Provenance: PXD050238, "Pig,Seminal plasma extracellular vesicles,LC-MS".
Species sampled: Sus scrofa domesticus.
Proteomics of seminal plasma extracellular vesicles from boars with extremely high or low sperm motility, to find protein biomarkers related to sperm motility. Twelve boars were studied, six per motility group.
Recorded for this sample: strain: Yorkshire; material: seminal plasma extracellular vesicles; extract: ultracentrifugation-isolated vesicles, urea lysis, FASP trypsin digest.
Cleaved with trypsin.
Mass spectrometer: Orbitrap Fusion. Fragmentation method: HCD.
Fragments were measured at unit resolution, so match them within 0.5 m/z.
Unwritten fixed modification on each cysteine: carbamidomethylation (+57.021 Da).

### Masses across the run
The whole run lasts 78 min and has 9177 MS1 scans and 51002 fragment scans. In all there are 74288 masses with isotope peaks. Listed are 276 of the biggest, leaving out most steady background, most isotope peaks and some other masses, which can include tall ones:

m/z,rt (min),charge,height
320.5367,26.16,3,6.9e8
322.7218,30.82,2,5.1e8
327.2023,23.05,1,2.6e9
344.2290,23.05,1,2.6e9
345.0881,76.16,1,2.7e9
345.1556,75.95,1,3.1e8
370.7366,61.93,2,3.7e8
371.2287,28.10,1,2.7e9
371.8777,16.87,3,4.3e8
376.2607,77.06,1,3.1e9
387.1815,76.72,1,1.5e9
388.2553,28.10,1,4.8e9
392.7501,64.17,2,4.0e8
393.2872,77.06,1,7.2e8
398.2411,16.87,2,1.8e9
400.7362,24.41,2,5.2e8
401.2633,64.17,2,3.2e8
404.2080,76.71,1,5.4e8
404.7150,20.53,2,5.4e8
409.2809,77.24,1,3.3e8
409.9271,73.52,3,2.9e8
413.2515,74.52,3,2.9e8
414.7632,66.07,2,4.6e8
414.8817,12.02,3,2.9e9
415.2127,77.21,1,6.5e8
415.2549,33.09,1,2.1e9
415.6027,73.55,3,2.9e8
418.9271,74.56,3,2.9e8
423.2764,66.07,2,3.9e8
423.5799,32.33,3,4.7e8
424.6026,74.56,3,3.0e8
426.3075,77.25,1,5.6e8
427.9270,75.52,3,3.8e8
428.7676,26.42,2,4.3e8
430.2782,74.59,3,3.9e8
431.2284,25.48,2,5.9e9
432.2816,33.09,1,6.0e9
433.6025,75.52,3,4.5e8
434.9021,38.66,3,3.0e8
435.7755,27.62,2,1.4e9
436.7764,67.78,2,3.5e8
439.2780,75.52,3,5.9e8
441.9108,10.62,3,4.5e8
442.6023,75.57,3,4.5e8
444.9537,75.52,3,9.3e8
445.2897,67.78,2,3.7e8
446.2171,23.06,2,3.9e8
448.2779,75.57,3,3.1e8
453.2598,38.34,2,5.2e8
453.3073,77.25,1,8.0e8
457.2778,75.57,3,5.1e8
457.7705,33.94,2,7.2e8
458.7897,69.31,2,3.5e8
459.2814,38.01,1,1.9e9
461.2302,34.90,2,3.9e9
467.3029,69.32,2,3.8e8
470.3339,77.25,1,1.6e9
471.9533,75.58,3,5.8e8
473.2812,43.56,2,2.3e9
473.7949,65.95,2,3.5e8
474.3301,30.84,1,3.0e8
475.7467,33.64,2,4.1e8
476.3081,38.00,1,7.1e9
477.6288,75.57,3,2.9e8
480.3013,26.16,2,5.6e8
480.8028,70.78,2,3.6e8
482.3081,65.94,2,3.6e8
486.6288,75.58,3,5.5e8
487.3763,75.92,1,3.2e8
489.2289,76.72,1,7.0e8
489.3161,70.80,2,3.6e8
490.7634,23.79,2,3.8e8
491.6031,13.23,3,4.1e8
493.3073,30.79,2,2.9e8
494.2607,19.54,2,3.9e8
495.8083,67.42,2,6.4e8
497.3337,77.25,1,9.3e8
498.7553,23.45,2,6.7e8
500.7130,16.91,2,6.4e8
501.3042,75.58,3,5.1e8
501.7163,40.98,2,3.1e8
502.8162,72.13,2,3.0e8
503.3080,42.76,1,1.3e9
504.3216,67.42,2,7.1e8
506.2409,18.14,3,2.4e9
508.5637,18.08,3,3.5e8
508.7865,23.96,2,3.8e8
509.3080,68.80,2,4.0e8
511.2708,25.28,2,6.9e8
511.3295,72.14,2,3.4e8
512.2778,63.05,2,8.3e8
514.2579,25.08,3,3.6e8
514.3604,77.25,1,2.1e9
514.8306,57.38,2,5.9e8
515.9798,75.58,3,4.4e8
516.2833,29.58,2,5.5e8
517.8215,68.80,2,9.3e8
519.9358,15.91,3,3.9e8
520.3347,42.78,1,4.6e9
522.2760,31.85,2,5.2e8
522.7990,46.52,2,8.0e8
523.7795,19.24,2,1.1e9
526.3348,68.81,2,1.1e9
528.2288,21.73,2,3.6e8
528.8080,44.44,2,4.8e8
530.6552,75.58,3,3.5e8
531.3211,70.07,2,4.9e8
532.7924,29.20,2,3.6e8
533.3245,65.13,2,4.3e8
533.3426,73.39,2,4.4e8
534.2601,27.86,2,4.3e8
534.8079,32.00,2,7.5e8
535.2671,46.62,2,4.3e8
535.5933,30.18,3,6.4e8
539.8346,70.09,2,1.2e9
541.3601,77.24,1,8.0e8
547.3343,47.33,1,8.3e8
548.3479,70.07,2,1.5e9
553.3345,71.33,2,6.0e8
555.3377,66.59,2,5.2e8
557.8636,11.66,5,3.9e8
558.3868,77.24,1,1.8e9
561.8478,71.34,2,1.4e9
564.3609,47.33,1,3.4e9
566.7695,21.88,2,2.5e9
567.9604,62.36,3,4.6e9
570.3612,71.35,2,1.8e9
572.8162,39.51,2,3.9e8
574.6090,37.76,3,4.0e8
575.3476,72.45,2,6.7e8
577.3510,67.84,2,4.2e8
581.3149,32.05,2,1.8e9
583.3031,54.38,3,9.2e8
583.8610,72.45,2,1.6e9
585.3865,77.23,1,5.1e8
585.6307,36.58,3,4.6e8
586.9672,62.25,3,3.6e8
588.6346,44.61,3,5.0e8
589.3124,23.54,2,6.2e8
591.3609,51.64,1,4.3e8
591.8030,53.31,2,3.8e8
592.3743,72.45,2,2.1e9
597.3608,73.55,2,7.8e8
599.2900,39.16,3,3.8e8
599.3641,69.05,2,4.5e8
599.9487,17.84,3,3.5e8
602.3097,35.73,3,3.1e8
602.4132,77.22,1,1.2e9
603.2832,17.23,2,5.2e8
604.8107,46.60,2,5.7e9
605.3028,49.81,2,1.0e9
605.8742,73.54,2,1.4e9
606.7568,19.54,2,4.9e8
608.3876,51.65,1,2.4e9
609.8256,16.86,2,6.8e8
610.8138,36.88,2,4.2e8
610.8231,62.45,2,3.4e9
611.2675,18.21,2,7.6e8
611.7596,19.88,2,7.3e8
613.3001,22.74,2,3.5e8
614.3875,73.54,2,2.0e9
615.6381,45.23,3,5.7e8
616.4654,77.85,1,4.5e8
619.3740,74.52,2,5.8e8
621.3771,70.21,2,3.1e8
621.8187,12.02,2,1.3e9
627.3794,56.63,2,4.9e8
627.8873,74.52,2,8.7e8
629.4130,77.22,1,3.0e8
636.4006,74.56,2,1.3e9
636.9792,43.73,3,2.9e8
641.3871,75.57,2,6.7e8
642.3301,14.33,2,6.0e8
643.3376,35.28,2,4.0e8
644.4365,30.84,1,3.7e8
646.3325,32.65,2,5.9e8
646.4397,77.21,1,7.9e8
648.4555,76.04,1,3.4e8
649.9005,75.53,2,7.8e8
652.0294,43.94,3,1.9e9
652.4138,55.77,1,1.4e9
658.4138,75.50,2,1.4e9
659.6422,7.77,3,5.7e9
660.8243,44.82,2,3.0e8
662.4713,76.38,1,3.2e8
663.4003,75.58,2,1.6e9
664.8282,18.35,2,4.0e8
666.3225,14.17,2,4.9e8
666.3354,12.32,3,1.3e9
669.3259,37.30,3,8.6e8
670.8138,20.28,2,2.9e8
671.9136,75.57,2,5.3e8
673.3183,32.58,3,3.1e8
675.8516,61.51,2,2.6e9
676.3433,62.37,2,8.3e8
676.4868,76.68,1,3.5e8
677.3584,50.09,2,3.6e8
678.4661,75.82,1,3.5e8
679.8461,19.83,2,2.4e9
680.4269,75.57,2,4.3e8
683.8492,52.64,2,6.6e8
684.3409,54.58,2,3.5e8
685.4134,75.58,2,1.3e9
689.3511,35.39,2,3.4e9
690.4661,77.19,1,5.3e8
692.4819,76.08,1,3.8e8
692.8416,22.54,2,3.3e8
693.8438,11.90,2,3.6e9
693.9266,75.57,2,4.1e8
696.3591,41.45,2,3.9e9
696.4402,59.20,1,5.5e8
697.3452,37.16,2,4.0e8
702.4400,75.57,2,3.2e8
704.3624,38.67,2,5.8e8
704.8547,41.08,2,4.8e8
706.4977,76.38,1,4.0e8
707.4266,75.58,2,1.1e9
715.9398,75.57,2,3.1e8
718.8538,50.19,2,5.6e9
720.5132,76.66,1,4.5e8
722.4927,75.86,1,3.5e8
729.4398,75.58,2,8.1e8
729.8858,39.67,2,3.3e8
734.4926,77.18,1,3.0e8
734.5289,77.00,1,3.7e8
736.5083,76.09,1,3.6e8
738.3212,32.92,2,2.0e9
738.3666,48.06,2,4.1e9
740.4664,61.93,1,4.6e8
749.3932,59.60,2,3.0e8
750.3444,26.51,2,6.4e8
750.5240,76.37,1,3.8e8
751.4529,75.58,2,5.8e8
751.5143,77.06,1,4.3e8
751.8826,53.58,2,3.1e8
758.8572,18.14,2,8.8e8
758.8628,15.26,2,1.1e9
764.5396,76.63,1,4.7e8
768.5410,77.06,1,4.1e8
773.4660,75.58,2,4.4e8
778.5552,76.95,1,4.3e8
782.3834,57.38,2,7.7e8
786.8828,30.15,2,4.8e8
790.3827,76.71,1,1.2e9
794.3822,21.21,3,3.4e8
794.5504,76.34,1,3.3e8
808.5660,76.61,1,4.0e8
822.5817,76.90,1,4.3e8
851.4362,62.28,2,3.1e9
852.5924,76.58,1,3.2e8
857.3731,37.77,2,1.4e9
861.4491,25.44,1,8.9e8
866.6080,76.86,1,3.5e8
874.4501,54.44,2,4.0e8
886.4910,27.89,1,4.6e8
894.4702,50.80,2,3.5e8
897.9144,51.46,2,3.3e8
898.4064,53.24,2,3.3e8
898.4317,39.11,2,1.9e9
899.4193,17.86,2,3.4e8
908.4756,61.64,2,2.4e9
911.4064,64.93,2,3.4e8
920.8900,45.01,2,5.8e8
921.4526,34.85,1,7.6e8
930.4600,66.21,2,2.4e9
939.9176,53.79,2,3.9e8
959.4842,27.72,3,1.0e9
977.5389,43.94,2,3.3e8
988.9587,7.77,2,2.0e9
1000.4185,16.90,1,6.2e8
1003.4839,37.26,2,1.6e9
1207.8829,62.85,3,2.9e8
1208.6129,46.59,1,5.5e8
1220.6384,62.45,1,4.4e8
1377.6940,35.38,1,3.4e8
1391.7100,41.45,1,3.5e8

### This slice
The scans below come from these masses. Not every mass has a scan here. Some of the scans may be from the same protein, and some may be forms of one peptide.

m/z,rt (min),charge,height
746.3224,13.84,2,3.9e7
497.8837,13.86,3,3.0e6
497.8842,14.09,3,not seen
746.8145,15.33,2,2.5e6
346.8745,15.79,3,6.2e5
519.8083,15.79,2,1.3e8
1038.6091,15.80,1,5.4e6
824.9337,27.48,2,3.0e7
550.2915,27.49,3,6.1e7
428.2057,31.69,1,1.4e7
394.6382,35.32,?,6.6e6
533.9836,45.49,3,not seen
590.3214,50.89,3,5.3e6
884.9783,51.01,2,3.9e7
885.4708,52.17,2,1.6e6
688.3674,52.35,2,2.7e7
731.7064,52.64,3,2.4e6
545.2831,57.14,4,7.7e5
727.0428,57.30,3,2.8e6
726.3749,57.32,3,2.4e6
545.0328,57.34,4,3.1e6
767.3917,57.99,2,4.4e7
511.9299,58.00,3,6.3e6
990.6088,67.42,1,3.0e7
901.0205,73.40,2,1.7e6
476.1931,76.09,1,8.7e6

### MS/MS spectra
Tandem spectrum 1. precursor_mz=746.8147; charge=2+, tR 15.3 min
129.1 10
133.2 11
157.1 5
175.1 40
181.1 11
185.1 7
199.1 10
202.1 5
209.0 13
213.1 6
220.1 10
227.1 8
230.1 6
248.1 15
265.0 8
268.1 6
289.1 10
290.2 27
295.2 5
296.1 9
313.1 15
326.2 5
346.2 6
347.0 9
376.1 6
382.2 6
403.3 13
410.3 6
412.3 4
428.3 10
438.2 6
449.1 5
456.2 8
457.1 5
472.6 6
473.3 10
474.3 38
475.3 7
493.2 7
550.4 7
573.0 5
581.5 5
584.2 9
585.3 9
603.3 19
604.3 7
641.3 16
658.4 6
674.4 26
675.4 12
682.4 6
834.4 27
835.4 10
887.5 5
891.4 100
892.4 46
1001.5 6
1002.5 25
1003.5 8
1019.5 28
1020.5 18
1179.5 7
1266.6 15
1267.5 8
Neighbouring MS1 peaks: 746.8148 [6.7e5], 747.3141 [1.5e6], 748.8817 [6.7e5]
What it could be: {"EPSCQGCAEALN[Deamidated]R": 0.99}
Source protein: Prominin 2 (A0A8D1F4C8)
Interpreted peaks:
| m/z | ion |
|---|---|
| 157.1 | y1-H2O |
| 175.1 | y1 |
| 199.1 | a2 |
| 209.0 | b2-H2O |
| 227.1 | b2 |
| 290.2 | y2 |
| 296.1 | b3-H2O |
| 403.3 | y3 |
| 456.2 | y4-H2O or b4-H2O |
| 474.3 | y4 |
| 475.3 | y4+i |
| 584.2 | b5-H2O |
| 585.3 | b5-NH3 or y5-H2O |
| 603.3 | y5 |
| 604.3 | y5+i |
| 641.3 | b6-H2O |
| 674.4 | y6 |
| 675.4 | y6+i |
| 682.4 | y12(2+) |
| 834.4 | y7 |
| 835.4 | y7+i |
| 891.4 | y8 |
| 892.4 | y8+i |
| 1002.5 | y9-NH3 |
| 1003.5 | y9-NH3+i |
| 1019.5 | y9 |
| 1020.5 | y9+i |
| 1179.5 | y10 |
| 1266.6 | y11 |
| 1267.5 | y11+i |

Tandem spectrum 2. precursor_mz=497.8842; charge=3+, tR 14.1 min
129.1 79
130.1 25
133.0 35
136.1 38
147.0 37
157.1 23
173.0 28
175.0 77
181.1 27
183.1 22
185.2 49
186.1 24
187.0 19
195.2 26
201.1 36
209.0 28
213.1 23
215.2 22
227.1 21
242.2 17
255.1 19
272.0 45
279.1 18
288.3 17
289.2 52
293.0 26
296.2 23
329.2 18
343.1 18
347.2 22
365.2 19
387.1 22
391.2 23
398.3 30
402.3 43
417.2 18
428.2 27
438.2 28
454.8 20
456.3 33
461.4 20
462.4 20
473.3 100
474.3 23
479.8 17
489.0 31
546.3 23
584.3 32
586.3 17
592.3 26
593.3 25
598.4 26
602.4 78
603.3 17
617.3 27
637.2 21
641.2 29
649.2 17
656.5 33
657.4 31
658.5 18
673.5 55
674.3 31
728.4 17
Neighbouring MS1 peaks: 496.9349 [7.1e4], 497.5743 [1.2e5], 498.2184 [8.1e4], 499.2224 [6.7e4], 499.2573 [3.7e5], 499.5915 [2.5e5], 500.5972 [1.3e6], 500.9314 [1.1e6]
What it could be: {"EPSCQGCAEALNR": 0.99}
Source protein: Prominin 2 (A0A8D1F4C8)
Interpreted peaks:
| m/z | ion |
|---|---|
| 175.0 | y1 |
| 227.1 | b2 |
| 289.2 | y2 |
| 402.3 | y3 |
| 417.2 | y7(2+) |
| 473.3 | y4 |
| 584.3 | b5-H2O |
| 602.4 | y5 |
| 603.3 | y5+i |
| 641.2 | b6-H2O |
| 673.5 | y6 |
| 674.3 | y6+i |

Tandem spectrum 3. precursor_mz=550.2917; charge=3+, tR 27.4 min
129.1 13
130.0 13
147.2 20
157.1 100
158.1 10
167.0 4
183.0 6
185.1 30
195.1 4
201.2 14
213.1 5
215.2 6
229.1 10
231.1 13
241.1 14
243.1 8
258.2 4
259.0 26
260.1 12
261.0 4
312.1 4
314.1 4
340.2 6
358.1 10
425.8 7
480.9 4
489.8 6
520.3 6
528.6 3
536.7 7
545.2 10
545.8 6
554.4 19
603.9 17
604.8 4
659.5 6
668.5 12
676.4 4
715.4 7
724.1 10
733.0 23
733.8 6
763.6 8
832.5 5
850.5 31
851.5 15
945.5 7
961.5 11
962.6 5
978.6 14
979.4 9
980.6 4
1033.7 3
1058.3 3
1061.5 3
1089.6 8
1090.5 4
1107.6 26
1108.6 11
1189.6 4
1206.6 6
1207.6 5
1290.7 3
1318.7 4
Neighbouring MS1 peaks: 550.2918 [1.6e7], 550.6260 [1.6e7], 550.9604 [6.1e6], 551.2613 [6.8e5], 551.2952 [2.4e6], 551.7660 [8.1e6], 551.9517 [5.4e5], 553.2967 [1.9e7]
What it could be: {"ALEEVEQSSRPYLK": 0.99}
Source protein: Prominin 2 (A0A8D1F4C8)
Interpreted peaks:
| m/z | ion |
|---|---|
| 129.1 | y1-H2O |
| 147.2 | y1 |
| 157.1 | a2 |
| 185.1 | b2 |
| 243.1 | y2-NH3 |
| 314.1 | b3 |
| 425.8 | y7(2+) |
| 480.9 | y8-H2O(2+) |
| 489.8 | y8(2+) |
| 520.3 | y4 |
| 554.4 | y9(2+) |
| 603.9 | y10(2+) |
| 668.5 | y11(2+) |
| 676.4 | y5 |
| 724.1 | y12-H2O(2+) |
| 733.0 | y12(2+) |
| 763.6 | y6 |
| 832.5 | y7-H2O |
| 850.5 | y7 |
| 851.5 | y7+i |
| 978.6 | y8 |
| 979.4 | y8+i |
| 1089.6 | y9-H2O |
| 1107.6 | y9 |
| 1108.6 | y9+i |
| 1206.6 | y10 |
| 1207.6 | y10+i |
| 1318.7 | y11-NH3 |

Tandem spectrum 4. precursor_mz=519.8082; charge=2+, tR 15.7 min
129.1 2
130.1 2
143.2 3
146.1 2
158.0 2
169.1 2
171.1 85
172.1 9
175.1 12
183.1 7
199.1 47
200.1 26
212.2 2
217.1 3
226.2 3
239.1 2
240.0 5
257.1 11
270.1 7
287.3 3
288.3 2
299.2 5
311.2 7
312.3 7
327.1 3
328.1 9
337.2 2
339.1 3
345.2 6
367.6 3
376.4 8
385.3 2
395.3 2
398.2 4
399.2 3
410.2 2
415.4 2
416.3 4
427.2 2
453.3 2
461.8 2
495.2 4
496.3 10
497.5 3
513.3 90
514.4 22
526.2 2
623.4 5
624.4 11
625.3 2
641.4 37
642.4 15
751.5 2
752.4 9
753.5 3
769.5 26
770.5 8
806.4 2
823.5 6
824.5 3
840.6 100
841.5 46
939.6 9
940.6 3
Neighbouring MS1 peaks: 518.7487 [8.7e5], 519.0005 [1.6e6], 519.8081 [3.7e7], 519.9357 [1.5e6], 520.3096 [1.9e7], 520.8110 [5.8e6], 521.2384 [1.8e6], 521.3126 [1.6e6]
What it could be: {"VVAQQPAGLR": 0.99}
Source protein: Prominin 2 (A0A8D1F4C8)
Interpreted peaks:
| m/z | ion |
|---|---|
| 171.1 | a2 |
| 175.1 | y1 |
| 199.1 | b2 |
| 257.1 | y5(2+) |
| 327.1 | y3-H2O |
| 328.1 | y3-NH3 |
| 345.2 | y3 |
| 416.3 | y4 |
| 496.3 | y5-NH3 |
| 497.5 | y5-NH3+i |
| 513.3 | y5 |
| 514.4 | y5+i |
| 623.4 | b6 |
| 624.4 | y6-NH3 |
| 625.3 | y6-NH3+i |
| 641.4 | y6 |
| 642.4 | y6+i |
| 752.4 | y7-NH3 |
| 753.5 | y7-NH3+i |
| 769.5 | y7 |
| 770.5 | y7+i |
| 823.5 | y8-NH3 |
| 824.5 | y8-NH3+i |
| 840.6 | y8 |
| 841.5 | y8+i |
| 939.6 | y9 |
| 940.6 | y9+i |

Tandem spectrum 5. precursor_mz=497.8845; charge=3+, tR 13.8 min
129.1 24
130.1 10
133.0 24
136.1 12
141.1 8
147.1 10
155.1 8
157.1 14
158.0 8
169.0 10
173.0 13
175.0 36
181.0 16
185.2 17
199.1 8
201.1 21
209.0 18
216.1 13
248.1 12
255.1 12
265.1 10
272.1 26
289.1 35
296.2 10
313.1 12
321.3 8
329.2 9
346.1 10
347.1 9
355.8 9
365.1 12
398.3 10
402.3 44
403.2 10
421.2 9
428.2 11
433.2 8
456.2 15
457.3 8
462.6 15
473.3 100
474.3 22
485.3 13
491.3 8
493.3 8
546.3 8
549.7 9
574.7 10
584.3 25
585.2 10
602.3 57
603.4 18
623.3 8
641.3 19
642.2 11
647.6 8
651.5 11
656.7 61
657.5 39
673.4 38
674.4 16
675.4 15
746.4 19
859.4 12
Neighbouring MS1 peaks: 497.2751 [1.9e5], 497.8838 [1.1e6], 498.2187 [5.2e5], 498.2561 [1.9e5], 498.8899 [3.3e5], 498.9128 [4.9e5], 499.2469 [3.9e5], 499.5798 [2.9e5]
Same precursor as scan 2 and at about the same time. Shared peaks include that scan's y1, y2, y3, y4, y5 and y6.
What it could be: {"EPSCQGCAEALNR": 0.99}
Source protein: Prominin 2 (A0A8D1F4C8)
Interpreted peaks:
| m/z | ion |
|---|---|
| 157.1 | y1-H2O |
| 175.0 | y1 |
| 199.1 | a2 |
| 289.1 | y2 |
| 296.2 | b3-H2O |
| 321.3 | b6-H2O(2+) |
| 402.3 | y3 |
| 403.2 | y3+i |
| 456.2 | b4-H2O or y4-NH3 |
| 473.3 | y4 |
| 474.3 | y4+i |
| 584.3 | y5-H2O or b5-H2O |
| 602.3 | y5 |
| 603.4 | y5+i |
| 641.3 | b6-H2O |
| 673.4 | y6 |
| 674.4 | y6+i |

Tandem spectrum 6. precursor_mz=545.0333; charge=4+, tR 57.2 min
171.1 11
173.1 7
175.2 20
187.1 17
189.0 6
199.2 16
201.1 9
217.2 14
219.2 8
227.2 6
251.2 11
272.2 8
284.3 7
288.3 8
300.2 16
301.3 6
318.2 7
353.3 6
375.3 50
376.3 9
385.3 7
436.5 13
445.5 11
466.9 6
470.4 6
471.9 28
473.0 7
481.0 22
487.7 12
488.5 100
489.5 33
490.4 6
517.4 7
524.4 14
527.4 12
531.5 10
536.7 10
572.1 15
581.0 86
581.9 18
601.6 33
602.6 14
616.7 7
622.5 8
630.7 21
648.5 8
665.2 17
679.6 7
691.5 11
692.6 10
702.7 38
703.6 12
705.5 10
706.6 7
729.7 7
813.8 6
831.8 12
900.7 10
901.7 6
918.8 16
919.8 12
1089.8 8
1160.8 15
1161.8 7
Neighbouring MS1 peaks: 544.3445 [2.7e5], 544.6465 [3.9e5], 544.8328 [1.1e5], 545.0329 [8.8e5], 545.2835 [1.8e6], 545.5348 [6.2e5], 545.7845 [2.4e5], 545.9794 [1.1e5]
What it could be: {"IHEHMGPSAEAVSETLLSLR": 0.99}
Source protein: Prominin 2 (A0A8D1F4C8)
Interpreted peaks:
| m/z | ion |
|---|---|
| 175.2 | y1 |
| 251.2 | b2 |
| 288.3 | y2 |
| 353.3 | b6(2+) |
| 375.3 | y3 |
| 376.3 | y3+i |
| 445.5 | b8(2+) |
| 470.4 | y4-H2O |
| 481.0 | b9(2+) |
| 488.5 | y4 |
| 489.5 | y4+i |
| 517.4 | b4 |
| 572.1 | b11-H2O(2+) |
| 581.0 | b11(2+) |
| 601.6 | y5 |
| 602.6 | y5+i |
| 630.7 | b12(2+) |
| 648.5 | b5 |
| 665.2 | b13-H2O(2+) |
| 679.6 | y13-H2O(2+) |
| 702.7 | y6 |
| 703.6 | y6+i |
| 705.5 | b6 |
| 729.7 | b14-H2O(2+) |
| 813.8 | y7-H2O |
| 831.8 | y7 |
| 900.7 | y8-H2O |
| 918.8 | y8 |
| 1089.8 | b10 |
| 1160.8 | b11 |
| 1161.8 | b11+i |

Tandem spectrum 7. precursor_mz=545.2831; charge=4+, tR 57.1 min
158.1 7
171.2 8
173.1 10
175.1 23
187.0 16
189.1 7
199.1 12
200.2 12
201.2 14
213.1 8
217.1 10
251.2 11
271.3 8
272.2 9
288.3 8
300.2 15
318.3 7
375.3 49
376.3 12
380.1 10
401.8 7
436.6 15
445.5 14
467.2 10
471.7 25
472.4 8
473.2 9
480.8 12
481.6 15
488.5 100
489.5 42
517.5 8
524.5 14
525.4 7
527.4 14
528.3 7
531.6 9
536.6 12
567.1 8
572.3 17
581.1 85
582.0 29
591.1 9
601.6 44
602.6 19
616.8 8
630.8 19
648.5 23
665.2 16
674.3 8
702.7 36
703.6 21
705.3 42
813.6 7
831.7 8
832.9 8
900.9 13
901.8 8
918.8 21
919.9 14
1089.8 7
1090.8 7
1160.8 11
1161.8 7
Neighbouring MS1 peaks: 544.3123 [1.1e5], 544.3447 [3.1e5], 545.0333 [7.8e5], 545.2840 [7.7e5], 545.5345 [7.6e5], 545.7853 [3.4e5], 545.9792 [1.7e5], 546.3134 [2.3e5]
What it could be: {"IHEHMGPSAEAVSETLLSLR selected as M+1": 0.99}
Source protein: Prominin 2 (A0A8D1F4C8)
Interpreted peaks:
| m/z | ion |
|---|---|
| 175.1 | y1 |
| 251.2 | b2 |
| 271.3 | y2-NH3 |
| 288.3 | y2 |
| 375.3 | y3 |
| 376.3 | y3+i |
| 401.8 | b7(2+) |
| 445.5 | b8(2+) |
| 488.5 | y4 |
| 489.5 | y4+i |
| 517.5 | b4 |
| 581.1 | b11(2+) |
| 601.6 | y5 |
| 602.6 | y5+i |
| 630.8 | b12(2+) |
| 648.5 | b5 |
| 665.2 | b13-H2O(2+) |
| 674.3 | b13(2+) |
| 702.7 | y6 |
| 703.6 | y6+i |
| 705.3 | b6 |
| 813.6 | y7-H2O |
| 831.7 | y7 |
| 918.8 | y8 |
| 919.9 | y8+i |
| 1089.8 | b10 |
| 1160.8 | b11 |
| 1161.8 | b11+i |

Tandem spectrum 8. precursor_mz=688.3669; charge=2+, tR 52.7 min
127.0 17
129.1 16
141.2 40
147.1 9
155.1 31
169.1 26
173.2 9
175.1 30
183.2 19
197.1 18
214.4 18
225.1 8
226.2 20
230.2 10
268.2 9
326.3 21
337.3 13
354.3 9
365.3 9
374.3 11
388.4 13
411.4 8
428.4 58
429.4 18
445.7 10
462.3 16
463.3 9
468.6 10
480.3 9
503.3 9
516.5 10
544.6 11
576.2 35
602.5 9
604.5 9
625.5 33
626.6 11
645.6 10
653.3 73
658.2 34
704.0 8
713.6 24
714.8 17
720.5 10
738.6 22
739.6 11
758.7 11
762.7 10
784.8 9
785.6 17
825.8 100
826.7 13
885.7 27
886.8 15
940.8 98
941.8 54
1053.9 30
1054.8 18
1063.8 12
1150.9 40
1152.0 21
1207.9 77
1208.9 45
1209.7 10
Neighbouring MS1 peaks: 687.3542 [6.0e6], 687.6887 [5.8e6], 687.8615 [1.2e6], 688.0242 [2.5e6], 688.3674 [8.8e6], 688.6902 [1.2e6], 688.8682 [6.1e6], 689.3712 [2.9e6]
What it could be: {"APGPLDSLYSTVR": 0.99}
Source protein: Prominin 2 (A0A8D1F4C8)
Interpreted peaks:
| m/z | ion |
|---|---|
| 141.2 | a2 |
| 169.1 | b2 |
| 175.1 | y1 |
| 226.2 | b3 |
| 576.2 | y10(2+) |
| 604.5 | y11(2+) |
| 625.5 | y5 |
| 626.6 | y5+i |
| 653.3 | y12(2+) |
| 738.6 | y6 |
| 739.6 | y6+i |
| 825.8 | y7 |
| 826.7 | y7+i |
| 940.8 | y8 |
| 941.8 | y8+i |
| 1053.9 | y9 |
| 1054.8 | y9+i |
| 1150.9 | y10 |
| 1152.0 | y10+i |
| 1207.9 | y11 |
| 1208.9 | y11+i |

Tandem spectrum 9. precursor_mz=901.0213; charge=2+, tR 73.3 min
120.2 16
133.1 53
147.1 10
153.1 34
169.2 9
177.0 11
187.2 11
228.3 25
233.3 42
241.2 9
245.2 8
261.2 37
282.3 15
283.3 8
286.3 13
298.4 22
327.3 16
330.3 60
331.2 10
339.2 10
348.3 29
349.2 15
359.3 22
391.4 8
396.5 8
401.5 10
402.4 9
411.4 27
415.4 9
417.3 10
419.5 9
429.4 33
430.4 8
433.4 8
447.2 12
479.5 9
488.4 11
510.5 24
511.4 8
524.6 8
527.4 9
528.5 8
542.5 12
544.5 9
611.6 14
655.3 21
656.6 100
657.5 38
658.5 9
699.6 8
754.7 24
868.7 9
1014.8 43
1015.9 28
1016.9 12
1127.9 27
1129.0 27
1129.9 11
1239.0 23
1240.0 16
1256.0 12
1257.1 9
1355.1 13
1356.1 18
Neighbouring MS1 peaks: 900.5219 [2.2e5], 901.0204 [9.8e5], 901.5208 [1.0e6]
What it could be: {"FLSVVQLNPFPAELVK": 0.99}
Source protein: Prominin 2 (A0A8D1F4C8)
Interpreted peaks:
| m/z | ion |
|---|---|
| 147.1 | y1 |
| 228.3 | y2-H2O |
| 233.3 | a2 |
| 261.2 | b2 |
| 330.3 | b3-H2O |
| 348.3 | b3 |
| 359.3 | y3 |
| 419.5 | a4 |
| 429.4 | b4-H2O |
| 430.4 | b4-H2O+i |
| 447.2 | b4 |
| 488.4 | y4 |
| 542.5 | y5-NH3 |
| 656.6 | y6 |
| 657.5 | y6+i |
| 1014.8 | y9 |
| 1015.9 | y9+i |
| 1127.9 | y10 or b10-H2O |
| 1256.0 | y11 |
| 1257.1 | y11+i |
| 1355.1 | y12 |

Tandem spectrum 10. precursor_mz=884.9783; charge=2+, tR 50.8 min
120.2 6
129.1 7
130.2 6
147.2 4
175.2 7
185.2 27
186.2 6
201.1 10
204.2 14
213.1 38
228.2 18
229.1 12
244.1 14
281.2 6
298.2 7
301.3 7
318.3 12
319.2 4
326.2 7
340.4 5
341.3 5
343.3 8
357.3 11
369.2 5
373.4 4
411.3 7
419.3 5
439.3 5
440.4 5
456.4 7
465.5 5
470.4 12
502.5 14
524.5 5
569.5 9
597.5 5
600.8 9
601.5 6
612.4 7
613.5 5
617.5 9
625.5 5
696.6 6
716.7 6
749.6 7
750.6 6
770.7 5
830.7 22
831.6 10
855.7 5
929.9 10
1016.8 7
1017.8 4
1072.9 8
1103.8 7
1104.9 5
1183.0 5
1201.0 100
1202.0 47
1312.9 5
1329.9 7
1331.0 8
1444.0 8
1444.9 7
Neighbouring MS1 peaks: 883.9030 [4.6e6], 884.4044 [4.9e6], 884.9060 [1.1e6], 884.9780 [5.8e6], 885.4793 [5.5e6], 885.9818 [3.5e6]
What it could be: {"VLLNEPSSVNVDEVVR": 0.99}
Source protein: Prominin 2 (A0A8D1F4C8)
Interpreted peaks:
| m/z | ion |
|---|---|
| 175.2 | y1 |
| 185.2 | a2 |
| 213.1 | b2 |
| 373.4 | y3 |
| 440.4 | b4 |
| 465.5 | y8(2+) |
| 502.5 | y4 |
| 569.5 | b5 |
| 600.8 | y11(2+) |
| 617.5 | y5 |
| 716.7 | y6 |
| 830.7 | y7 |
| 831.6 | y7+i |
| 929.9 | y8 |
| 1016.8 | y9 |
| 1017.8 | y9+i |
| 1103.8 | y10 |
| 1104.9 | y10+i |
| 1201.0 | y11 |
| 1202.0 | y11+i |
| 1312.9 | y12-NH3 |
| 1329.9 | y12 |
| 1444.0 | y13 |
| 1444.9 | y13+i |

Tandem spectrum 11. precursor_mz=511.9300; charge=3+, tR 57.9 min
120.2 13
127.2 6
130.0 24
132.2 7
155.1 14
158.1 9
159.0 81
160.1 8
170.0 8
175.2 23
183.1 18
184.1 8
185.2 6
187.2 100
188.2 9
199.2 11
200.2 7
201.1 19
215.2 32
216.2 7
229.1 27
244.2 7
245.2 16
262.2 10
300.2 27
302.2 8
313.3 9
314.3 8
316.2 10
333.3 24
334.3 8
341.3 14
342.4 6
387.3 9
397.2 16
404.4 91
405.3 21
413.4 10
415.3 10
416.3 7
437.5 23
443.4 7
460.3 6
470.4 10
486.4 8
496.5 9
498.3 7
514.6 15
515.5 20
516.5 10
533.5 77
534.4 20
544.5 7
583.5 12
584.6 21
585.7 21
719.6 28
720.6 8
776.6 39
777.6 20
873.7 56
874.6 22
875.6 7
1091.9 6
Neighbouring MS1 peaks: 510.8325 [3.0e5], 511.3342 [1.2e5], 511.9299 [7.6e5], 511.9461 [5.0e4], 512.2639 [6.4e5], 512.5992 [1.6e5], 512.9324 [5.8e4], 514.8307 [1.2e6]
What it could be: {"TLVEAFPGWEAASR": 0.99}
Source protein: Prominin 2 (A0A8D1F4C8)
Interpreted peaks:
| m/z | ion |
|---|---|
| 120.2 | immonium F |
| 159.0 | immonium W |
| 175.2 | y1 |
| 187.2 | a2 |
| 215.2 | b2 |
| 244.2 | y2-H2O |
| 245.2 | y2-NH3 |
| 262.2 | y2 |
| 316.2 | y3-NH3 |
| 333.3 | y3 |
| 387.3 | y4-NH3 |
| 404.4 | y4 |
| 405.3 | y4+i |
| 437.5 | y8(2+) |
| 443.4 | b4 |
| 496.5 | b5-H2O |
| 514.6 | b5 |
| 515.5 | y5-H2O |
| 533.5 | y5 |
| 534.4 | y5+i |
| 719.6 | y6 |
| 720.6 | y6+i |
| 776.6 | y7 |
| 777.6 | y7+i |
| 873.7 | y8 |
| 874.6 | y8+i |
| 1091.9 | y10 |

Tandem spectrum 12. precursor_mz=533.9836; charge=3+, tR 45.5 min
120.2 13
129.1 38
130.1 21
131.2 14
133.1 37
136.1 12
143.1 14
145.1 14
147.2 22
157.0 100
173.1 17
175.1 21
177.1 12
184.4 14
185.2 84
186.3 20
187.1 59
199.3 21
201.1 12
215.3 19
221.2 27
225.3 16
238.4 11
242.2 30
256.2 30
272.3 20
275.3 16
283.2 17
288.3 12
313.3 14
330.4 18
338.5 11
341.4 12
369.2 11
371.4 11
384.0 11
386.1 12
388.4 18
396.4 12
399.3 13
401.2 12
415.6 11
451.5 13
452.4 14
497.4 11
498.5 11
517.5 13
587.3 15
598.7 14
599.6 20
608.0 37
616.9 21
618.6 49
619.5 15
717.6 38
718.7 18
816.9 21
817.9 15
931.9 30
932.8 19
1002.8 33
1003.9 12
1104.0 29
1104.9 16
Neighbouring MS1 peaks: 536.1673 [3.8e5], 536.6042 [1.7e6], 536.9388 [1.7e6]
What it could be: {"LAALQTADVVTELKK": 0.99}
Source protein: Prominin 2 (A0A8D1F4C8)
Interpreted peaks:
| m/z | ion |
|---|---|
| 147.2 | y1 |
| 185.2 | b2 |
| 238.4 | b3-H2O |
| 256.2 | b3 |
| 275.3 | y2 |
| 384.0 | b8-H2O(2+) |
| 388.4 | y3 |
| 497.4 | b5 |
| 517.5 | y4 |
| 618.6 | y5 |
| 619.5 | y5+i |
| 717.6 | y6 |
| 718.7 | y6+i |
| 816.9 | y7 |
| 931.9 | y8 |
| 932.8 | y8+i |
| 1002.8 | y9 |
| 1003.9 | y9+i |
| 1104.0 | y10 |
| 1104.9 | y10+i |

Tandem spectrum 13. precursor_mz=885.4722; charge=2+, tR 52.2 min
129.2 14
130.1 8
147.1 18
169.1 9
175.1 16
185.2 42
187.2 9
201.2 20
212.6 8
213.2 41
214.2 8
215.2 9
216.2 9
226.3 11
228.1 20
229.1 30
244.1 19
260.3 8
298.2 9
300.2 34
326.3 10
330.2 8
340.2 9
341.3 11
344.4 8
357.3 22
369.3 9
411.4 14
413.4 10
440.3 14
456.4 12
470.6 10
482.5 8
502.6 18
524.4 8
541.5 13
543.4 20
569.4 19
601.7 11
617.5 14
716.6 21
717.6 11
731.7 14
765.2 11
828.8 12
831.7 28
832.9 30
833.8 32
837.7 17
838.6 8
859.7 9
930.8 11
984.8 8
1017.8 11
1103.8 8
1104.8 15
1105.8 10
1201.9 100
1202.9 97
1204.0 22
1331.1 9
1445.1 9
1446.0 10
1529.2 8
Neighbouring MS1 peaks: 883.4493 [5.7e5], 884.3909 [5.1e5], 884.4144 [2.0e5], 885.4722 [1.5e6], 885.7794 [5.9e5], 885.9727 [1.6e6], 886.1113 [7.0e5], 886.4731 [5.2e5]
Relative to scan 10, the neutral mass is about 0.99 Da heavier. The peaks in common include scan 10's b2, b4, b5, y4, y5 and y6.
What it could be: {"VLLNEPSSVN[Deamidated]VDEVVR": 0.98}
Source protein: Prominin 2 (A0A8D1F4C8)
Interpreted peaks:
| m/z | ion |
|---|---|
| 185.2 | a2 |
| 213.2 | b2 |
| 326.3 | b3 |
| 440.3 | b4 |
| 502.6 | y4 |
| 541.5 | a5 |
| 569.4 | b5 |
| 601.7 | y11(2+) |
| 617.5 | y5 |
| 716.6 | y6 |
| 717.6 | y6+i |
| 831.7 | y7 |
| 930.8 | y8 |
| 1017.8 | y9 |
| 1104.8 | y10 |
| 1105.8 | y10+i |
| 1201.9 | y11 |
| 1331.1 | y12 |
| 1445.1 | y13 |
| 1446.0 | y13+i |

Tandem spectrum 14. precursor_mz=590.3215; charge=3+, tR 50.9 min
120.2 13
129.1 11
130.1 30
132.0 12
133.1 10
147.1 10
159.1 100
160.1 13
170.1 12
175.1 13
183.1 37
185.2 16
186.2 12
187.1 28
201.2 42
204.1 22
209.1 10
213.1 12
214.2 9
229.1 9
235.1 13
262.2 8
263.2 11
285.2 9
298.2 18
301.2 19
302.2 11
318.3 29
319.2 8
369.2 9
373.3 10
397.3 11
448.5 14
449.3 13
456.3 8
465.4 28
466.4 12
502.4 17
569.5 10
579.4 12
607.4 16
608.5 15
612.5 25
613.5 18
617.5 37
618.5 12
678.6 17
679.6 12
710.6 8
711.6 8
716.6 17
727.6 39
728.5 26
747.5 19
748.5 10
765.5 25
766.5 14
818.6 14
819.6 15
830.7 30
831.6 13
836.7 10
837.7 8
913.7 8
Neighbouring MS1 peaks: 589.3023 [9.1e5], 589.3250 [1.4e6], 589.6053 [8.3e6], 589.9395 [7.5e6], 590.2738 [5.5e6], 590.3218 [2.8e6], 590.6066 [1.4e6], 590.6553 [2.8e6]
Same neutral mass as scan 10, at another charge and at about the same time. The peaks in common include that scan's b5, y1, y3, y4, y5, y6, y7 and y8(2+).
What it could be: {"VLLNEPSSVNVDEVVR": 0.99}
Source protein: Prominin 2 (A0A8D1F4C8)
Interpreted peaks:
| m/z | ion |
|---|---|
| 175.1 | y1 |
| 185.2 | a2 |
| 373.3 | y3 |
| 465.4 | y8(2+) |
| 502.4 | y4 |
| 569.5 | b5 |
| 617.5 | y5 |
| 618.5 | y5+i |
| 716.6 | y6 |
| 830.7 | y7 |
| 831.6 | y7+i |

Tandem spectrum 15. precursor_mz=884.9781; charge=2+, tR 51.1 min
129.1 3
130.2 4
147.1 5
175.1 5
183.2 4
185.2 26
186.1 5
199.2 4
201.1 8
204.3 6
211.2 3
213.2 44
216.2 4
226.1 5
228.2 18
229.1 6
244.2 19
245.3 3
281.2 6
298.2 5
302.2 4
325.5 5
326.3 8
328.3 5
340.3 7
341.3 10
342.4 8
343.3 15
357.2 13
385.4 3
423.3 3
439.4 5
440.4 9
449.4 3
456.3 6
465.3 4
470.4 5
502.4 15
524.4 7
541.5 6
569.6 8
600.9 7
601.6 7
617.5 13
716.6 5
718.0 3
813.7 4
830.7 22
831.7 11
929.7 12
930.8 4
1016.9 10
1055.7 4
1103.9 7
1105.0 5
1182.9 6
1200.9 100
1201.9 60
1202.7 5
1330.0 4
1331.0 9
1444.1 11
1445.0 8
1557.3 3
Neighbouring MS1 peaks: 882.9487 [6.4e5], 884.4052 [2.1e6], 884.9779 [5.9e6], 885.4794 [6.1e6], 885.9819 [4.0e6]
Same precursor as scan 10 and at about the same time. Recurring here: scan 10's y6, y7, y8, y9, y10, y11, y12 and y13.
What it could be: {"VLLNEPSSVNVDEVVR": 0.99}
Source protein: Prominin 2 (A0A8D1F4C8)
Interpreted peaks:
| m/z | ion |
|---|---|
| 185.2 | a2 |
| 213.2 | b2 |
| 326.3 | b3 |
| 423.3 | b4-NH3 |
| 440.4 | b4 |
| 502.4 | y4 |
| 541.5 | a5 |
| 569.6 | b5 |
| 617.5 | y5 |
| 716.6 | y6 |
| 813.7 | y7-NH3 |
| 830.7 | y7 |
| 831.7 | y7+i |
| 929.7 | y8 |
| 930.8 | y8+i |
| 1016.9 | y9 |
| 1103.9 | y10 |
| 1105.0 | y10+i |
| 1182.9 | y11-H2O |
| 1200.9 | y11 |
| 1201.9 | y11+i |
| 1330.0 | y12 |
| 1444.1 | y13 |
| 1445.0 | y13+i |

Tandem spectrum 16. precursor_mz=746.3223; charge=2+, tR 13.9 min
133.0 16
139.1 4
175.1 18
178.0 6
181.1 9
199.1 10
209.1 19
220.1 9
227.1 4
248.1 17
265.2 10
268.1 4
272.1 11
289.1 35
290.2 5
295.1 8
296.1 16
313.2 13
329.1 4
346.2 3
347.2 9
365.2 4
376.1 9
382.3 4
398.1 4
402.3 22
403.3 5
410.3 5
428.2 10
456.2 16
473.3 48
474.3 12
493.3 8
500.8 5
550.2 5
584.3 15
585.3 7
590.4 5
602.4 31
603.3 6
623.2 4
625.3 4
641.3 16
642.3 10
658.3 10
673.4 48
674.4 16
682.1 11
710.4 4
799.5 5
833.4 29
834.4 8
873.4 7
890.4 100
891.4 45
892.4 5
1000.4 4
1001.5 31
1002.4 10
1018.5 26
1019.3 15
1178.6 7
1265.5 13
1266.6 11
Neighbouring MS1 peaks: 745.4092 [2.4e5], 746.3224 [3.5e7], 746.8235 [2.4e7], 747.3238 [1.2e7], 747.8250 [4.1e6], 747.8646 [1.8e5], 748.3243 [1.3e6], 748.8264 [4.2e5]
The same neutral mass as scan 2, in a different charge state and at about the same time. Shared peaks include that scan's b2, y1, y2, y3, y4, y5 and y6.
What it could be: {"EPSCQGCAEALNR": 0.99}
Source protein: Prominin 2 (A0A8D1F4C8)
Interpreted peaks:
| m/z | ion |
|---|---|
| 175.1 | y1 |
| 199.1 | a2 |
| 209.1 | b2-H2O |
| 227.1 | b2 |
| 272.1 | y2-NH3 |
| 289.1 | y2 |
| 296.1 | b3-H2O |
| 402.3 | y3 |
| 403.3 | y3+i |
| 456.2 | b4-H2O |
| 473.3 | y4 |
| 500.8 | y9-H2O(2+) |
| 584.3 | b5-H2O |
| 602.4 | y5 |
| 603.3 | y5+i |
| 641.3 | b6-H2O |
| 673.4 | y6 |
| 674.4 | y6+i |
| 682.1 | y12(2+) |
| 833.4 | y7 |
| 834.4 | y7+i |
| 890.4 | y8 |
| 891.4 | y8+i |
| 1018.5 | y9 |
| 1178.6 | y10 |
| 1265.5 | y11 |
| 1266.6 | y11+i |

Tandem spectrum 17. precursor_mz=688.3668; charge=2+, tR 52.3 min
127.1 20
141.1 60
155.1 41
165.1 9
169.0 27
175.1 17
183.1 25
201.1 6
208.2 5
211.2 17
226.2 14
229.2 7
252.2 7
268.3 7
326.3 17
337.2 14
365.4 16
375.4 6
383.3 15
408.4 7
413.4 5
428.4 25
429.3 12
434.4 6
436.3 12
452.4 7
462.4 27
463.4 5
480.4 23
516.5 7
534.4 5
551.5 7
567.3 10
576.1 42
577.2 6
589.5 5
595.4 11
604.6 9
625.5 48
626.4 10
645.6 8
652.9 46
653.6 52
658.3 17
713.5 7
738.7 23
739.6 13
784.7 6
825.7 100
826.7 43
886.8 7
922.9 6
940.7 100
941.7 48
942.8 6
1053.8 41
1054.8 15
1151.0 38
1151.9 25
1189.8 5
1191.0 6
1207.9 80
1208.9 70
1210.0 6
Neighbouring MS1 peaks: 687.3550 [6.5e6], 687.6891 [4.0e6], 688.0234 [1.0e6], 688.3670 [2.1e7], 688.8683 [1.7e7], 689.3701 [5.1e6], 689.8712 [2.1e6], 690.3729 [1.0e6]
Same precursor as scan 8 and at about the same time. Shared peaks include that scan's y7, y8, y9, y10, y10(2+), y11, y11(2+) and y12(2+).
What it could be: {"APGPLDSLYSTVR": 0.99}
Source protein: Prominin 2 (A0A8D1F4C8)
Interpreted peaks:
| m/z | ion |
|---|---|
| 375.4 | y3 |
| 408.4 | a5 |
| 413.4 | y7(2+) |
| 462.4 | y4 |
| 463.4 | y4+i |
| 551.5 | b6 |
| 576.1 | y10(2+) |
| 604.6 | y11(2+) |
| 625.5 | y5 |
| 626.4 | y5+i |
| 652.9 | y12(2+) |
| 738.7 | y6 |
| 739.6 | y6+i |
| 825.7 | y7 |
| 826.7 | y7+i |
| 886.8 | a9 |
| 940.7 | y8 |
| 941.7 | y8+i |
| 1053.8 | y9 |
| 1054.8 | y9+i |
| 1151.0 | y10 |
| 1151.9 | y10+i |
| 1189.8 | y11-H2O |
| 1191.0 | y11-NH3 |
| 1207.9 | y11 |
| 1208.9 | y11+i |

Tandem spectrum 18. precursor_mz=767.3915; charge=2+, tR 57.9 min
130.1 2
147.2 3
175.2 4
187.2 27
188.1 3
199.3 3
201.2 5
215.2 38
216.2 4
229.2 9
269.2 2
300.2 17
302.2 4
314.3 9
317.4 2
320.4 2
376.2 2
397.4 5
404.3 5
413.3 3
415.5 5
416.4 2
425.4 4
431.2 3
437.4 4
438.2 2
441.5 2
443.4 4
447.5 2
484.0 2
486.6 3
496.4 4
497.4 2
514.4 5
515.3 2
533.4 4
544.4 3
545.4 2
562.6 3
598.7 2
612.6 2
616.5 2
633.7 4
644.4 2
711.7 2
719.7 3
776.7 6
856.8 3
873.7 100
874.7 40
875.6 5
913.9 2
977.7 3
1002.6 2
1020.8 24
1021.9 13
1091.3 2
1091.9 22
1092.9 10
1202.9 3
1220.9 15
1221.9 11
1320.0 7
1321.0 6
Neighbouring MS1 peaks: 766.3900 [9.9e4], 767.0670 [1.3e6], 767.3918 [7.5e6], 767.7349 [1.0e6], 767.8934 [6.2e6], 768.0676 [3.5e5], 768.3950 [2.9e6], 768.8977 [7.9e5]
The same neutral mass as scan 11, in a different charge state and at about the same time. Shared peaks include scan 11's b5, y4, y5, y6, y7, y8, y8(2+) and y10.
What it could be: {"TLVEAFPGWEAASR": 0.99}
Source protein: Prominin 2 (A0A8D1F4C8)
Interpreted peaks:
| m/z | ion |
|---|---|
| 187.2 | a2 |
| 215.2 | b2 |
| 314.3 | b3 |
| 404.3 | y4 |
| 415.5 | a4 |
| 425.4 | b4-H2O |
| 437.4 | y8(2+) |
| 443.4 | b4 |
| 486.6 | a5 |
| 514.4 | b5 |
| 515.3 | b5+i |
| 533.4 | y5 |
| 633.7 | a6 |
| 719.7 | y6 |
| 776.7 | y7 |
| 856.8 | y8-NH3 |
| 873.7 | y8 |
| 874.7 | y8+i |
| 1020.8 | y9 |
| 1021.9 | y9+i |
| 1091.9 | y10 |
| 1092.9 | y10+i |
| 1202.9 | y11-H2O |
| 1220.9 | y11 |
| 1221.9 | y11+i |
| 1320.0 | y12 |
| 1321.0 | y12+i |

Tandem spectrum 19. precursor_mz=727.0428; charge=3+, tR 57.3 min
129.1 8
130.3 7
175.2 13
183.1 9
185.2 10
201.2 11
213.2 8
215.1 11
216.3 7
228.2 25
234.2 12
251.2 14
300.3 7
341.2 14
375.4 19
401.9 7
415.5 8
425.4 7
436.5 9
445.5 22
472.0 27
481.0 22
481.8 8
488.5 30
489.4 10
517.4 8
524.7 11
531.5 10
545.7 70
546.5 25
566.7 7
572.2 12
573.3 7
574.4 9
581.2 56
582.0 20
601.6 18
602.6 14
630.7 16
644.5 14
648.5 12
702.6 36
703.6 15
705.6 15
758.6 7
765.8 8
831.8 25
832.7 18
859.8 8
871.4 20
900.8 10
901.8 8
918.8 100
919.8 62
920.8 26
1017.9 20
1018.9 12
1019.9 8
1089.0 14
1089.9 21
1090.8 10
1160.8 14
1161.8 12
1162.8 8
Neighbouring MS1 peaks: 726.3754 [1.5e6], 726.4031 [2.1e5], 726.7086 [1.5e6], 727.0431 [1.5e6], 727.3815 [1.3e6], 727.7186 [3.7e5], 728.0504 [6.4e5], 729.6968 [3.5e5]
What it could be: {"IHEHMGPSAEAVSETLLSLR selected as M+2": 0.99}
Source protein: Prominin 2 (A0A8D1F4C8)
Interpreted peaks:
| m/z | ion |
|---|---|
| 175.2 | y1 |
| 251.2 | b2 |
| 375.4 | y3 |
| 401.9 | b7(2+) |
| 445.5 | b8(2+) |
| 481.0 | b9(2+) |
| 488.5 | y4 |
| 489.4 | y4+i |
| 517.4 | b4 |
| 572.2 | b11-H2O(2+) |
| 581.2 | b11(2+) |
| 601.6 | y5 |
| 630.7 | b12(2+) |
| 648.5 | b5 |
| 702.6 | y6 |
| 703.6 | y6+i |
| 705.6 | b6 |
| 765.8 | y15(2+) |
| 831.8 | y7 |
| 918.8 | y8 |
| 919.8 | y8+i |
| 1017.9 | y9 |
| 1018.9 | y9+i |
| 1089.0 | y10 |
| 1160.8 | b11 |
| 1161.8 | b11+i |

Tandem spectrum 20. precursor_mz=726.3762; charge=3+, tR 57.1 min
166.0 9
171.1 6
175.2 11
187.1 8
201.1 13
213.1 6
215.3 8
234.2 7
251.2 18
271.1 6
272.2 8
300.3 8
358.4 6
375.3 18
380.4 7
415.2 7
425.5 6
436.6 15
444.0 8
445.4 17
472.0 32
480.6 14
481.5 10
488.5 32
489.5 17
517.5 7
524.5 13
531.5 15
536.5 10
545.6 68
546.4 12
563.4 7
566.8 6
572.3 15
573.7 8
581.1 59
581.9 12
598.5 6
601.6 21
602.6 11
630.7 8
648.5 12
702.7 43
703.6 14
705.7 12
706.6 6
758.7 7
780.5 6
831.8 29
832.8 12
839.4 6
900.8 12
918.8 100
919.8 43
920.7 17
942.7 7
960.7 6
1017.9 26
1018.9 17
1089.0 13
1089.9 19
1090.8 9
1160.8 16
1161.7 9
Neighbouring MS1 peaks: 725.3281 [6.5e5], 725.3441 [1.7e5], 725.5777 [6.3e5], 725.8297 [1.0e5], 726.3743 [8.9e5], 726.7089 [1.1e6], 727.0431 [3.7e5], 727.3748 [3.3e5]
The same neutral mass as scan 6, at another charge and at about the same time. Recurring here: scan 6's b12(2+), y1, y3, y4, y5, y6, y7 and y8.
What it could be: {"IHEHMGPSAEAVSETLLSLR": 0.99}
Source protein: Prominin 2 (A0A8D1F4C8)
Interpreted peaks:
| m/z | ion |
|---|---|
| 175.2 | y1 |
| 251.2 | b2 |
| 358.4 | y3-NH3 |
| 375.3 | y3 |
| 380.4 | b3 |
| 445.4 | b8(2+) |
| 488.5 | y4 |
| 517.5 | b4 |
| 581.1 | b11(2+) |
| 601.6 | y5 |
| 602.6 | y5+i |
| 630.7 | b12(2+) |
| 648.5 | b5 |
| 702.7 | y6 |
| 703.6 | y6+i |
| 705.7 | b6 |
| 706.6 | b6+i |
| 831.8 | y7 |
| 832.8 | y7+i |
| 900.8 | y8-H2O |
| 918.8 | y8 |
| 919.8 | y8+i |
| 942.7 | b9-H2O |
| 960.7 | b9 |
| 1017.9 | y9 |
| 1018.9 | y9+i |
| 1089.0 | y10 |
| 1089.9 | b10 |
| 1090.8 | b10+i |
| 1160.8 | b11 |
| 1161.7 | b11+i |

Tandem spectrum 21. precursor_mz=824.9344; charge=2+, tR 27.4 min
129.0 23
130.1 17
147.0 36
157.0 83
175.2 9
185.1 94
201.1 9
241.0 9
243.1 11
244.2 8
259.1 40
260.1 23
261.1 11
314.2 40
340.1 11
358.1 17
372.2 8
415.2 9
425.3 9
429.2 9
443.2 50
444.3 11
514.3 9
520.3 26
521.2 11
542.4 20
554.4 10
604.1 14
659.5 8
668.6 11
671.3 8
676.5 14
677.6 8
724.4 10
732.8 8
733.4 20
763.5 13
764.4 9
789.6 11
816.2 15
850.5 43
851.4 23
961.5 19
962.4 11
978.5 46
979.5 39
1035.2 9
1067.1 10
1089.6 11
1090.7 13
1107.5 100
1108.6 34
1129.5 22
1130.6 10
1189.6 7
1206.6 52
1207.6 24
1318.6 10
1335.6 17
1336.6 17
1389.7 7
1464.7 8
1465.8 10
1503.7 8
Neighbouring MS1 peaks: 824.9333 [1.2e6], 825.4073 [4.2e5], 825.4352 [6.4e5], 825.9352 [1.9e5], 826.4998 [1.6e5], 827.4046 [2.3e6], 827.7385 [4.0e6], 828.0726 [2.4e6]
Same neutral mass as scan 3, at another charge and at about the same time. The peaks in common include scan 3's y6, y7, y8, y9, y9(2+), y10, y11(2+) and y12(2+).
What it could be: {"ALEEVEQSSRPYLK": 0.99}
Source protein: Prominin 2 (A0A8D1F4C8)
Interpreted peaks:
| m/z | ion |
|---|---|
| 129.0 | y1-H2O |
| 147.0 | y1 |
| 157.0 | a2 |
| 185.1 | b2 |
| 243.1 | y2-NH3 |
| 260.1 | y2 |
| 314.2 | b3 |
| 415.2 | a4 |
| 443.2 | b4 |
| 444.3 | b4+i |
| 514.3 | a5 |
| 520.3 | y4 |
| 521.2 | y4+i |
| 542.4 | b5 |
| 554.4 | y9(2+) |
| 668.6 | y11(2+) |
| 671.3 | b6 |
| 676.5 | y5 |
| 677.6 | y5+i |
| 732.8 | y12(2+) |
| 763.5 | y6 |
| 789.6 | y13(2+) |
| 850.5 | y7 |
| 851.4 | y7+i |
| 961.5 | y8-NH3 |
| 962.4 | y8-NH3+i |
| 978.5 | y8 |
| 1089.6 | y9-H2O |
| 1107.5 | y9 |
| 1108.6 | y9+i |
| 1129.5 | b10 |
| 1130.6 | b10+i |
| 1189.6 | y10-NH3 |
| 1206.6 | y10 |
| 1207.6 | y10+i |
| 1318.6 | y11-NH3 |
| 1335.6 | y11 |
| 1336.6 | y11+i |
| 1389.7 | b12 |
| 1464.7 | y12 |

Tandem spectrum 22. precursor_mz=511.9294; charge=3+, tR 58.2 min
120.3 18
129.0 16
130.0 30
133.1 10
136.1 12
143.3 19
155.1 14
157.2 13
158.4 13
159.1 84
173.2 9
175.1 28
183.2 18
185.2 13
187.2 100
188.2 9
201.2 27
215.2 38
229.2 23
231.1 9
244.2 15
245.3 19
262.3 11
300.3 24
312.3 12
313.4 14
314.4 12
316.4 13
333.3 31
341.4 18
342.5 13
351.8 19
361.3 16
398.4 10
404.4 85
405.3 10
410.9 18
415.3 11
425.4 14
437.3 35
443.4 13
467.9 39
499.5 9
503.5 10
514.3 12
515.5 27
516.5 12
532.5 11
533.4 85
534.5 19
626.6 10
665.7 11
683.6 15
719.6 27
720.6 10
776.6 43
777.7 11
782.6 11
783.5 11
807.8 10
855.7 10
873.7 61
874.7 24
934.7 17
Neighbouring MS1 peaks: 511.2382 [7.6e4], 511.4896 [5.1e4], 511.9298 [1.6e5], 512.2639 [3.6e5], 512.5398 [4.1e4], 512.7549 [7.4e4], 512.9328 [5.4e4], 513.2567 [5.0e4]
The same precursor as scan 11 and at about the same time. The peaks in common include scan 11's y2, y3, y4, y5, y6, y7, y8 and y8(2+).
What it could be: {"TLVEAFPGWEAASR": 0.99}
Source protein: Prominin 2 (A0A8D1F4C8)
Interpreted peaks:
| m/z | ion |
|---|---|
| 120.3 | immonium F |
| 157.2 | y1-H2O |
| 159.1 | immonium W |
| 175.1 | y1 |
| 187.2 | a2 |
| 215.2 | b2 |
| 245.3 | y2-NH3 |
| 262.3 | y2 |
| 333.3 | y3 |
| 404.4 | y4 |
| 405.3 | y4+i |
| 425.4 | b4-H2O |
| 437.3 | y8(2+) |
| 443.4 | b4 |
| 514.3 | b5 |
| 533.4 | y5 |
| 534.5 | y5+i |
| 719.6 | y6 |
| 720.6 | y6+i |
| 776.6 | y7 |
| 777.7 | y7+i |
| 873.7 | y8 |
| 874.7 | y8+i |

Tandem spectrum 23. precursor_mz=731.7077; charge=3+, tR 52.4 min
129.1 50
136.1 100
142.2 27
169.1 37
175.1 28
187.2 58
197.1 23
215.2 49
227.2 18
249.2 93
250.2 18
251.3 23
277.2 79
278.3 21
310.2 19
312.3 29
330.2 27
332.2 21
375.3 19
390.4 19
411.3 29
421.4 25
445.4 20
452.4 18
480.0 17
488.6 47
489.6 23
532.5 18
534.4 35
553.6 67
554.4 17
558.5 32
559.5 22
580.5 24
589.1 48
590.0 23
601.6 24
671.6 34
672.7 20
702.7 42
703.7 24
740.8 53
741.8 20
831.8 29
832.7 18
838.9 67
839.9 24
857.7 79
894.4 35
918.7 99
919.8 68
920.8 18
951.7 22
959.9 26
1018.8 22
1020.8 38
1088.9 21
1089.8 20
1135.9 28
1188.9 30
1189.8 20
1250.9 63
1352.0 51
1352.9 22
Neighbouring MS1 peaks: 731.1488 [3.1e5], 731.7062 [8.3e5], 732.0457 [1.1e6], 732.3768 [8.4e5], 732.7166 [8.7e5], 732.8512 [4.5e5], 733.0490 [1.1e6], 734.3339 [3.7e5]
Relative to scan 20, this peptide measures about 15.99 Da heavier. The peaks in common include scan 20's y1, y3, y4, y5, y6, y7, y8 and y10. Moved by the same mass, divided by the ion's charge: scan 20's b11(2+) to 589.1.
What it could be: {"IHEHM[Oxidation]GPSAEAVSETLLSLR": 0.99}
Source protein: Prominin 2 (A0A8D1F4C8)
Interpreted peaks:
| m/z | ion |
|---|---|
| 175.1 | y1 |
| 251.3 | b2 |
| 375.3 | y3 |
| 488.6 | y4 |
| 553.6 | b10(2+) |
| 589.1 | b11(2+) |
| 601.6 | y5 |
| 702.7 | y6 |
| 703.7 | y6+i |
| 831.8 | y7 |
| 832.7 | y7+i |
| 838.9 | y16(2+) |
| 918.7 | y8 |
| 919.8 | y8+i |
| 1088.9 | y10 |

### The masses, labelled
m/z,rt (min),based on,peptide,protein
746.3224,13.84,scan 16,EPSCQGCAEALNR,Prominin 2 (A0A8D1F4C8)
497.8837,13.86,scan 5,EPSCQGCAEALNR,Prominin 2 (A0A8D1F4C8)
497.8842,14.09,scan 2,EPSCQGCAEALNR,Prominin 2 (A0A8D1F4C8)
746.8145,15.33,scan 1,EPSCQGCAEALN[Deamidated]R,Prominin 2 (A0A8D1F4C8)
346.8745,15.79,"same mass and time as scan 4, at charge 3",VVAQQPAGLR,Prominin 2 (A0A8D1F4C8)
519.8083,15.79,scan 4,VVAQQPAGLR,Prominin 2 (A0A8D1F4C8)
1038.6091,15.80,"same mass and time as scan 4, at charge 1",VVAQQPAGLR,Prominin 2 (A0A8D1F4C8)
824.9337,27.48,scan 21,ALEEVEQSSRPYLK,Prominin 2 (A0A8D1F4C8)
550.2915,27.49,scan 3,ALEEVEQSSRPYLK,Prominin 2 (A0A8D1F4C8)
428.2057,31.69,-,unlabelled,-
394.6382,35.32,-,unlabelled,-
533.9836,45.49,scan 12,LAALQTADVVTELKK,Prominin 2 (A0A8D1F4C8)
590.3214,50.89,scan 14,VLLNEPSSVNVDEVVR,Prominin 2 (A0A8D1F4C8)
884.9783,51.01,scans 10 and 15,VLLNEPSSVNVDEVVR,Prominin 2 (A0A8D1F4C8)
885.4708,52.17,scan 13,VLLNEPSSVN[Deamidated]VDEVVR,Prominin 2 (A0A8D1F4C8)
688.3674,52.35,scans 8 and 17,APGPLDSLYSTVR,Prominin 2 (A0A8D1F4C8)
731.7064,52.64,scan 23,IHEHM[Oxidation]GPSAEAVSETLLSLR,Prominin 2 (A0A8D1F4C8)
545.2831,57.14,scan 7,IHEHMGPSAEAVSETLLSLR selected as M+1,Prominin 2 (A0A8D1F4C8)
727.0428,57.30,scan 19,IHEHMGPSAEAVSETLLSLR selected as M+2,Prominin 2 (A0A8D1F4C8)
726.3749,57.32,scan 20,IHEHMGPSAEAVSETLLSLR,Prominin 2 (A0A8D1F4C8)
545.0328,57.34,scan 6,IHEHMGPSAEAVSETLLSLR,Prominin 2 (A0A8D1F4C8)
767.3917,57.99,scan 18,TLVEAFPGWEAASR,Prominin 2 (A0A8D1F4C8)
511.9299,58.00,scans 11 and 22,TLVEAFPGWEAASR,Prominin 2 (A0A8D1F4C8)
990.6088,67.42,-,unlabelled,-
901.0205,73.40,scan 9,FLSVVQLNPFPAELVK,Prominin 2 (A0A8D1F4C8)
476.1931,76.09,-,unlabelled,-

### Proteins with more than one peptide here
- Scans 1, 2, 3, 4, 5, 6, 7, 8, 9, 10, 11, 12, 13, 14, 15, 16, 17, 18, 19, 20, 21, 22 and 23: 9 peptides of Prominin 2 (A0A8D1F4C8). These scans cover residues 58-70, 72-103, 181-200, 302-314, 362-400 and 404-417 of its 835 residues.